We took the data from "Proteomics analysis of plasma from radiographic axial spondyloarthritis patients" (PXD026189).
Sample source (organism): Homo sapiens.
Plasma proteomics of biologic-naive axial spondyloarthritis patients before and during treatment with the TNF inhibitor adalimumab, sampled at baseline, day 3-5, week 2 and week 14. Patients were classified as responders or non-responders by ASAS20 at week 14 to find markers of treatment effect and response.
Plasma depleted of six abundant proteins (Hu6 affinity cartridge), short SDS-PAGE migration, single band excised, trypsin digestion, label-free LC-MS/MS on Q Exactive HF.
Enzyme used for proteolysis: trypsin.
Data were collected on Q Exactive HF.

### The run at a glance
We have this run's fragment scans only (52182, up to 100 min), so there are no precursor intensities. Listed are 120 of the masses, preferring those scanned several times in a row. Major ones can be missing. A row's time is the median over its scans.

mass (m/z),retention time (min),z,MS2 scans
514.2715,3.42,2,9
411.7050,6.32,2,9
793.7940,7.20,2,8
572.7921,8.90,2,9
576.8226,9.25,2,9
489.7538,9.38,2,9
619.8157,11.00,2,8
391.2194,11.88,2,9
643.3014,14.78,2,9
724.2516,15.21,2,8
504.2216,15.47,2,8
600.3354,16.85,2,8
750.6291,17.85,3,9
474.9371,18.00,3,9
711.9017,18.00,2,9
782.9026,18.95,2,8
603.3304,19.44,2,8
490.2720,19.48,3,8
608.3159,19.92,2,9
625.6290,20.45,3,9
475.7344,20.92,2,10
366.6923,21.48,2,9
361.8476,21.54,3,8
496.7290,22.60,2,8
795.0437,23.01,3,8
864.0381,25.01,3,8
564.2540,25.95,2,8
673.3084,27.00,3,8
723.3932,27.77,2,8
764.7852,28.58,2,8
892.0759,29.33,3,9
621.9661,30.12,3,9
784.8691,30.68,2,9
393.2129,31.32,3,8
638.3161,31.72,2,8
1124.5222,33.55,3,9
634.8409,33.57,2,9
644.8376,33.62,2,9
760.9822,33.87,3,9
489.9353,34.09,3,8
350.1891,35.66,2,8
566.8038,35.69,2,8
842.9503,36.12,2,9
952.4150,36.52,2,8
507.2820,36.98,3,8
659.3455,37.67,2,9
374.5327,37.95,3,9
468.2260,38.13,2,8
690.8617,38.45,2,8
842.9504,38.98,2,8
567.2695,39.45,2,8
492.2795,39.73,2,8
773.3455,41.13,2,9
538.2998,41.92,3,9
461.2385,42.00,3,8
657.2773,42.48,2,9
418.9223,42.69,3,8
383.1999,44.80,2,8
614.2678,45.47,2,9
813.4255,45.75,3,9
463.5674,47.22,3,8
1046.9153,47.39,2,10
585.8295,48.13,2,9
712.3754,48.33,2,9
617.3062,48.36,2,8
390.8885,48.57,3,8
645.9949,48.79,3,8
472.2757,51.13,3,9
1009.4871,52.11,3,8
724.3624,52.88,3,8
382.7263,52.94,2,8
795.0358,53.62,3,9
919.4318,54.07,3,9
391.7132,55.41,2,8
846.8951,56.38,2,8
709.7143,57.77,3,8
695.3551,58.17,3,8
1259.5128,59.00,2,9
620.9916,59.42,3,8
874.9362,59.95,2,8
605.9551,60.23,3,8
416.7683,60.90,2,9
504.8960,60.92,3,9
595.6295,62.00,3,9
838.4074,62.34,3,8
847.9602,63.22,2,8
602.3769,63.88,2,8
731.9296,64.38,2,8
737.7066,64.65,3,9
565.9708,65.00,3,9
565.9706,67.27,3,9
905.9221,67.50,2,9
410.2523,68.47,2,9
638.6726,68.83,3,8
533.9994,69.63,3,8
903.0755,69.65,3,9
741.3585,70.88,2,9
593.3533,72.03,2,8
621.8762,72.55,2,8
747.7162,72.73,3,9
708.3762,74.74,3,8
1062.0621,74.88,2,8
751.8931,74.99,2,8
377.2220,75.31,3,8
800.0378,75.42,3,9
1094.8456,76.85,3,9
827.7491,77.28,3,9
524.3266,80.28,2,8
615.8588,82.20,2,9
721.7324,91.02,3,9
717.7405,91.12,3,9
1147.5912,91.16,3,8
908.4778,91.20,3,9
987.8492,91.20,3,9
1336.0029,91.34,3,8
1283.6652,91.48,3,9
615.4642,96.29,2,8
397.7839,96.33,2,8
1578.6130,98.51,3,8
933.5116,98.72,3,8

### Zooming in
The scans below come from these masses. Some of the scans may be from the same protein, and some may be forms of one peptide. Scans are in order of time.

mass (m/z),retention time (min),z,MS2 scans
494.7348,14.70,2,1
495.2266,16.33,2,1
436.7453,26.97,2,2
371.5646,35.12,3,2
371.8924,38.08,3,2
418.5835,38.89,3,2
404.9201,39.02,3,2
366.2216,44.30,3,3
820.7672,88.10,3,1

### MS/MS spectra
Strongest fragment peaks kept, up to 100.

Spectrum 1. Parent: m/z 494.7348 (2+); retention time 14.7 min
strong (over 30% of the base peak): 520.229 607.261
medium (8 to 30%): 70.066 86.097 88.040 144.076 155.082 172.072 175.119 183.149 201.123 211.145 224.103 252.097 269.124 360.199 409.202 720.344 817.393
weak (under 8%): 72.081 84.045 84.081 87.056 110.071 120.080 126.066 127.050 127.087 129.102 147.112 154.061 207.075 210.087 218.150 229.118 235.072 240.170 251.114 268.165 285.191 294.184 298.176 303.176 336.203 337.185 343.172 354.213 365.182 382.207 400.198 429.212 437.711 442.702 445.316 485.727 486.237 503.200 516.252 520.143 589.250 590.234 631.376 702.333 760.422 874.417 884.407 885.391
Likeliest peptide: NGPLSC(+57.02)GQR [confident, 99%]
Protein: Coagulation factor XII (F12, P00748)
Annotation: y1 = 175.119, y2 = 303.176, y3 = 360.199, y4 = 520.229, y5 = 607.261, y6 = 720.344, y7 = 817.393, y7++ = 409.202, y8 = 874.417, y8++ = 437.711, b2 = 172.072, b3 = 269.124, b4 = 382.207, y3-NH3 = 343.172, y4-NH3 = 503.200, y5-H2O = 589.250, y5-NH3 = 590.234, y6-H2O = 702.333, y7-H2O++ = 400.198, b2-H2O = 154.061, b3-H2O = 251.114, b3-NH3 = 252.097, b4-NH3 = 365.182, a1 = 87.056, a2 = 144.076, a4 = 354.213, p-H2O++ = 485.727, GP-CO internal = 127.087, GP internal = 155.082, PL-CO internal = 183.149, LS internal = 201.123, PL internal = 211.145, GPL internal = 268.165, PLS internal = 298.176, imm P = 70.066, imm Q-NH3 = 84.045, imm L/I = 86.097

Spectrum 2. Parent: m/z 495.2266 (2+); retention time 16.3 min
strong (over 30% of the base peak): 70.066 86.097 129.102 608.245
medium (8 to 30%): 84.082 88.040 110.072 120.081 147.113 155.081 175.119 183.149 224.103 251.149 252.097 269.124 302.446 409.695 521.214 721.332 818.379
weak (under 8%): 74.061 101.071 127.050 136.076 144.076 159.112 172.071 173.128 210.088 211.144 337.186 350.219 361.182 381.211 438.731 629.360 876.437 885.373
Compared with scan 1, the neutral mass is about 0.98 Da heavier. Recurring here: that scan's b2, b3 and y1. Shifted by that mass: that scan's y3 to 361.182, y4 to 521.214, y5 to 608.245, y6 to 721.332, y7 to 818.379.
Likeliest peptide: NGPLSC(+57.02)GQ(+0.98)R [confident, 98%]
Protein: Coagulation factor XII (F12, P00748)
Annotation: y1 = 175.119, y3 = 361.182, y4 = 521.214, y5 = 608.245, y6 = 721.332, y7 = 818.379, y7++ = 409.695, b2 = 172.071, b3 = 269.124, b3-NH3 = 252.097, a2 = 144.076, GP internal = 155.081, PL-CO internal = 183.149, PL internal = 211.144, imm P = 70.066, imm L/I = 86.097

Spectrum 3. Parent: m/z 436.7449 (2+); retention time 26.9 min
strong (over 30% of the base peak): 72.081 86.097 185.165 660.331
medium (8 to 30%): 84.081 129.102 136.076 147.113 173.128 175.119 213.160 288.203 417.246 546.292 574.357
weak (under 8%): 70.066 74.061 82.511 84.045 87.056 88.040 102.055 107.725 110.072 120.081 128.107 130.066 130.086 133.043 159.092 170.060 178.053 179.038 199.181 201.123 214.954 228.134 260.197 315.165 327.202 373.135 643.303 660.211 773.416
Likeliest peptide: VLNQ(+0.98)ELR [confident, 99%]
Protein: Apolipoprotein D (APOD, P05090)
Annotation: y1 = 175.119, y2 = 288.203, y3 = 417.246, y4 = 546.292, y5 = 660.331, y6 = 773.416, b2 = 213.160, b3 = 327.202, y5-NH3 = 643.303, a2 = 185.165, LN internal = 228.134, NQ(+0.98)E internal = 373.135, imm V = 72.081, imm E-H2O = 84.045, imm L/I = 86.097, imm N = 87.056, imm E = 102.055

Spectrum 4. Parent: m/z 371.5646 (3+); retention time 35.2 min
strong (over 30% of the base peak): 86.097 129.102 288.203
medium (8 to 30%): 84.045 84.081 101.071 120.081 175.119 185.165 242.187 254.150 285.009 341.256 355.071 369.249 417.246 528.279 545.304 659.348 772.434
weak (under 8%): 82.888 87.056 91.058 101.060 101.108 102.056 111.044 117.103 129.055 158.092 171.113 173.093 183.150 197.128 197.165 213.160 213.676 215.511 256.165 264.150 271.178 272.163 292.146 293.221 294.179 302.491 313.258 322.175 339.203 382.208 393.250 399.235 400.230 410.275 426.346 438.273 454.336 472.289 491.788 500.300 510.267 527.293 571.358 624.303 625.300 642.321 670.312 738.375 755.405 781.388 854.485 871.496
Against scan 3, this peptide measures about 240.20 Da heavier. The peaks in common include scan 3's y1, y2 and y3.
Likeliest peptide: IKVLNQELR [confident, 99%]
Protein: Apolipoprotein D (APOD, P05090)
Annotation: y1 = 175.119, y2 = 288.203, y3 = 417.246, y4 = 545.304, y5 = 659.348, y6 = 772.434, y7 = 871.496, y8++ = 500.300, b2 = 242.187, b3 = 341.256, b4 = 454.336, y1-NH3 = 158.092, y2-NH3 = 271.178, y3-H2O = 399.235, y4-H2O = 527.293, y4-NH3 = 528.279, y4-H2O++ = 264.150, y5-NH3 = 642.321, y6-NH3 = 755.405, y7-NH3 = 854.485, y8-NH3++ = 491.788, a3 = 313.258, a4 = 426.346, VL-CO internal = 185.165, VL internal = 213.160, imm E-H2O = 84.045, imm K-NH3 = 84.081, imm L/I = 86.097, imm N = 87.056, imm Q = 101.071, imm K = 101.108, imm E = 102.056

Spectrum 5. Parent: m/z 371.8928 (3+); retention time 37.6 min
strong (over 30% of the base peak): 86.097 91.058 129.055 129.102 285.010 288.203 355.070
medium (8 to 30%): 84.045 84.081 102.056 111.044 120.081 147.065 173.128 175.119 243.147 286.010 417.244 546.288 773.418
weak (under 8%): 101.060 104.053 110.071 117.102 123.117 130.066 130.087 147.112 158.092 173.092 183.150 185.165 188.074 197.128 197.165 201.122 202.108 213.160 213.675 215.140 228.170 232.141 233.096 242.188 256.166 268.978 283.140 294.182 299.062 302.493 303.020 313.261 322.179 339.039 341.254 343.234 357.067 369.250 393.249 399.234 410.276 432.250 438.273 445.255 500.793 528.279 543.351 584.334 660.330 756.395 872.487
Relative to scan 4, the neutral mass is about 0.98 Da heavier. Recurring here: that scan's b2, b3, y1, y2 and y3. Moved by the same mass, divided by the ion's charge: that scan's y4 to 546.288, y5 to 660.330, y6 to 773.418, y7 to 872.487, y8++ to 500.793.
Likeliest peptide: IKVLNQ(+0.98)ELR [confident, 98%]
Protein: Apolipoprotein D (APOD, P05090)
Annotation: y1 = 175.119, y2 = 288.203, y3 = 417.244, y4 = 546.288, y5 = 660.330, y6 = 773.418, y7 = 872.487, y8++ = 500.793, b2 = 242.188, b3 = 341.254, y1-NH3 = 158.092, y3-H2O = 399.234, y4-H2O = 528.279, y6-NH3 = 756.395, a3 = 313.261, imm E-H2O = 84.045, imm K-NH3 = 84.081, imm L/I = 86.097, imm E = 102.056

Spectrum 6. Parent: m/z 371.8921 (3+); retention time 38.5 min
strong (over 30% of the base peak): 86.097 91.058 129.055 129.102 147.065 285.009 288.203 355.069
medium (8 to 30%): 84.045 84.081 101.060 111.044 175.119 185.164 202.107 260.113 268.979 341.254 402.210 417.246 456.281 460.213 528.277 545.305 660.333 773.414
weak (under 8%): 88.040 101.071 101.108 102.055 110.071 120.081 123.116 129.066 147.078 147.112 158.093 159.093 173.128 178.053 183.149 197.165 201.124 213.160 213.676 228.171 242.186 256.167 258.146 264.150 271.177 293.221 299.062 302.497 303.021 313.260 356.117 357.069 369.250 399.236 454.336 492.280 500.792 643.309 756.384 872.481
The same precursor as scan 5. A modification may sit on another residue here, which would move the fragments between the two sites. Shared peaks include that scan's b3, y1, y2, y3, y5, y6, y7 and y8++.
Likeliest peptide: IKVLN(+0.98)QELR [probable, 95%]
Protein: Apolipoprotein D (APOD, P05090)
Annotation: y1 = 175.119, y2 = 288.203, y3 = 417.246, y4 = 545.305, y5 = 660.333, y6 = 773.414, y7 = 872.481, y8++ = 500.792, b2 = 242.186, b3 = 341.254, b4 = 454.336, y1-NH3 = 158.093, y2-NH3 = 271.177, y3-H2O = 399.236, y4-NH3 = 528.277, y4-H2O++ = 264.150, y5-NH3 = 643.309, y6-NH3 = 756.384, y8-NH3++ = 492.280, a3 = 313.260, KVLN(+0.98) internal = 456.281, imm E-H2O = 84.045, imm K-NH3 = 84.081, imm L/I = 86.097, imm Q = 101.071, imm K = 101.108, imm E = 102.055

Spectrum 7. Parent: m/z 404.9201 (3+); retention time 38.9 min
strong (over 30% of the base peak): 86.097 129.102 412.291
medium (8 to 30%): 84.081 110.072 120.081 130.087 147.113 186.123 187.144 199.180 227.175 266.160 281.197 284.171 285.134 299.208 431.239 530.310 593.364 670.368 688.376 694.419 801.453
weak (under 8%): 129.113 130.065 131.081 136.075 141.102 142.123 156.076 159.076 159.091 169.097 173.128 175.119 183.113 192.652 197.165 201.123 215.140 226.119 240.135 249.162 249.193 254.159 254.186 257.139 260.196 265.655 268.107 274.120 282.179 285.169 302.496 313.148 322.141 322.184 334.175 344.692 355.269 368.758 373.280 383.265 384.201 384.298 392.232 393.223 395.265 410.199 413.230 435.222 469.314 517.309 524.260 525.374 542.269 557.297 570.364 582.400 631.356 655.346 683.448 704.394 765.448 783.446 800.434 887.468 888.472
Likeliest peptide: GKLLIGTVFHK [possible, 50%] or GKILIGTVFHK [possible, 50%]
The sequence fits with Ile and with Leu.
Protein: Serum paraoxonase/arylesterase 1 (PON1, P27169) (or a close relative)
Annotation, taking the likeliest candidate: y1 = 147.113, y2 = 284.171, y3 = 431.239, y4 = 530.310, y4++ = 265.655, y5 = 631.356, y6 = 688.376, y6++ = 344.692, y7 = 801.453, b2 = 186.123, b3 = 299.208, b4 = 412.291, b5 = 525.374, b6 = 582.400, b7 = 683.448, y1-H2O = 129.102, y1-NH3 = 130.087, y2-H2O = 266.160, y3-H2O = 413.230, y6-H2O = 670.368, y7-H2O = 783.446, y7-H2O++ = 392.232, b2-NH3 = 169.097, b3-H2O = 281.197, b3-NH3 = 282.179, b3-H2O++ = 141.102, b4-NH3 = 395.265, b5-H2O++ = 254.186, a4 = 384.298, GT-CO internal = 131.081, GT internal = 159.076, TV-CO internal = 173.128, TV-H2O internal = 183.113, LL-CO internal = 199.180, TV internal = 201.123, LL internal = 227.175, FH-CO internal = 257.139, FH internal = 285.134, KLL internal = 355.269, VFH internal = 384.201, imm K-NH3 = 84.081, imm L/I = 86.097, imm H = 110.072, imm F = 120.081

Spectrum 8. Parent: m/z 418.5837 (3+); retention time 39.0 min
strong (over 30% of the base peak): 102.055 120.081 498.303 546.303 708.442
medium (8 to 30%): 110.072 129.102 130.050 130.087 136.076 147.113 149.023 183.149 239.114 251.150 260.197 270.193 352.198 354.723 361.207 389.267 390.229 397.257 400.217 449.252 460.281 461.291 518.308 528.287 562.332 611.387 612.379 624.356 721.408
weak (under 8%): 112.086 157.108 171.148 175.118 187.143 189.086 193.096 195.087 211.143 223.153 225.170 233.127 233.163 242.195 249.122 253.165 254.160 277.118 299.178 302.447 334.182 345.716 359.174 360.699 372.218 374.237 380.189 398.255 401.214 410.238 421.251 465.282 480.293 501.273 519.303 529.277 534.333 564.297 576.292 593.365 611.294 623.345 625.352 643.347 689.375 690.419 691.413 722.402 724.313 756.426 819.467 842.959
Likeliest peptide: RLFQ(+0.98)PLTHLK [confident, 98%]
Protein: Carboxypeptidase N subunit 2 (CPN2, P22792)
Annotation: y1 = 147.113, y2 = 260.197, y3 = 397.257, y4 = 498.303, y5 = 611.387, y6 = 708.442, y6++ = 354.723, b2 = 270.193, b4 = 546.303, y1-H2O = 129.102, y1-NH3 = 130.087, y4-H2O = 480.293, y6-NH3 = 691.413, y6-H2O++ = 345.716, y7-H2O = 819.467, y7-H2O++ = 410.238, b2-NH3 = 253.165, b4-H2O = 528.287, b4-NH3 = 529.277, a2 = 242.195, a3 = 389.267, a4 = 518.308, PL-CO internal = 183.149, PL internal = 211.143, HL-CO internal = 223.153, TH internal = 239.114, FQ(+0.98)-CO internal = 249.122, HL internal = 251.150, FQ(+0.98) internal = 277.118, LTH internal = 352.198, PLTH internal = 449.252, LTHL internal = 465.282, PLTHL internal = 562.332, imm H = 110.072, imm R-NH3 = 112.086, imm F = 120.081

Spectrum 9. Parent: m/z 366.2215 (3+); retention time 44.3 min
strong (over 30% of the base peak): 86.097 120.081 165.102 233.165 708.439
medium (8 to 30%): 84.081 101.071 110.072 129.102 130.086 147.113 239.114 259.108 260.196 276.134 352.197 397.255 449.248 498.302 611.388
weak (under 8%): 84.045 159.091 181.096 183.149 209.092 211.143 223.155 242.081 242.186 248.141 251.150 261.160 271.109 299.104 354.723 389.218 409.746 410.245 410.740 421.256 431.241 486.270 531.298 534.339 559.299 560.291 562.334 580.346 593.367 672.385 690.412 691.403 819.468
Relative to scan 8, this peptide measures about 157.09 Da lighter. Recurring here: scan 8's y1, y2, y3, y4, y5, y6 and y6++. Shifted by that mass: that scan's b4 to 389.218 (b3 here).
Likeliest peptide: LFQPLTHLK [confident, 99%]
Protein: Carboxypeptidase N subunit 2 (CPN2, P22792)
Annotation: y1 = 147.113, y2 = 260.196, y3 = 397.255, y4 = 498.302, y5 = 611.388, y6 = 708.439, y6++ = 354.723, b2 = 261.160, b3 = 389.218, b4 = 486.270, y1-H2O = 129.102, y1-NH3 = 130.086, y2-H2O = 242.186, y7-NH3 = 819.468, y7-H2O++ = 409.746, a2 = 233.165, PL-CO internal = 183.149, PL internal = 211.143, HL-CO internal = 223.155, TH internal = 239.114, FQ-CO internal = 248.141, HL internal = 251.150, FQ internal = 276.134, LTH internal = 352.197, PLTH internal = 449.248, PLTHL internal = 562.334, imm Q-NH3 = 84.045, imm K-NH3 = 84.081, imm L/I = 86.097, imm Q = 101.071, imm H = 110.072, imm F = 120.081, y7-H2O++ isotope = 410.245

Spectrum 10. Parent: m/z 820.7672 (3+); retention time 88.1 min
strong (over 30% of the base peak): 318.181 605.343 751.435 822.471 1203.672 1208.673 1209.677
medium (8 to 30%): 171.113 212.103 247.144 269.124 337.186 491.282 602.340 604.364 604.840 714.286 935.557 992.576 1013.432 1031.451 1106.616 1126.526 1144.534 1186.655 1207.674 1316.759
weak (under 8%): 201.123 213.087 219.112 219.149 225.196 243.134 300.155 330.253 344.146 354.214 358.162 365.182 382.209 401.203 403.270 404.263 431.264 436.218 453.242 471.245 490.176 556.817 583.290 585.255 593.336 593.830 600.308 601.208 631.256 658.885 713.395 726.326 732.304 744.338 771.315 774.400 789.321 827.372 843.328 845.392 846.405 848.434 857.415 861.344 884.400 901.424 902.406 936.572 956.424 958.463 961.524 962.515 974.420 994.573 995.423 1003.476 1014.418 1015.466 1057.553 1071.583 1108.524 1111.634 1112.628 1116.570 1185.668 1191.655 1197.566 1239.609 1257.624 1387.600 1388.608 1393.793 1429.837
Likeliest peptide: GIETGSEDLEILPNGLAFISSGLK [confident, 99%]
Protein: Serum paraoxonase/arylesterase 1 (PON1, P27169)
Annotation: y5 = 491.282, y6 = 604.364, y7 = 751.435, y8 = 822.471, y9 = 935.557, y10 = 992.576, y11 = 1106.616, y12 = 1203.672, y12++ = 602.340, y13 = 1316.759, y13++ = 658.885, y14 = 1429.837, b2 = 171.113, b3 = 300.155, b4 = 401.203, b8 = 789.321, b9 = 902.406, b10 = 1031.451, b11 = 1144.534, b12 = 1257.624, y12-H2O = 1185.668, y12-NH3 = 1186.655, y12-H2O++ = 593.336, y12-NH3++ = 593.830, b8-H2O = 771.315, b9-H2O = 884.400, b10-H2O = 1013.432, b11-H2O = 1126.526, b12-H2O = 1239.609, IS internal = 201.123, PN internal = 212.103, AF internal = 219.112, IE internal = 243.134, PNG internal = 269.124, EDL internal = 358.162, LPNG internal = 382.209, PNGLA internal = 453.242, DLEI internal = 471.245

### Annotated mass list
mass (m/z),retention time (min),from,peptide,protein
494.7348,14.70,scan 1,NGPLSC(+57.02)GQR,F12
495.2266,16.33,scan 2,NGPLSC(+57.02)GQ(+0.98)R,F12
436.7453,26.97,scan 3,VLNQ(+0.98)ELR,APOD
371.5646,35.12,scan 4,IKVLNQELR,APOD
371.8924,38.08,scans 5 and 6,IKVLNQ(+0.98)ELR,APOD
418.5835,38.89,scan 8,RLFQ(+0.98)PLTHLK,CPN2
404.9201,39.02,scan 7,GKLLIGTVFHK (I or L uncertain),PON1 (or a close relative)
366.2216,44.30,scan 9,LFQPLTHLK,CPN2
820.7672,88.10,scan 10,GIETGSEDLEILPNGLAFISSGLK,PON1

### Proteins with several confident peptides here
- Scans 3, 4, 5 and 6: 2 peptides of Apolipoprotein D (APOD, P05090). These scans cover residues 74-82 of its 189 residues.
- Scans 7 and 10: 2 peptides of Serum paraoxonase/arylesterase 1 (PON1, P27169). These scans cover residues 47-70 and 339-349 of its 355 residues. 1 of the peptides could also come from a close relative.
- Scans 8 and 9: 2 peptides of Carboxypeptidase N subunit 2 (CPN2, P22792). These scans cover residues 163-172 of its 545 residues.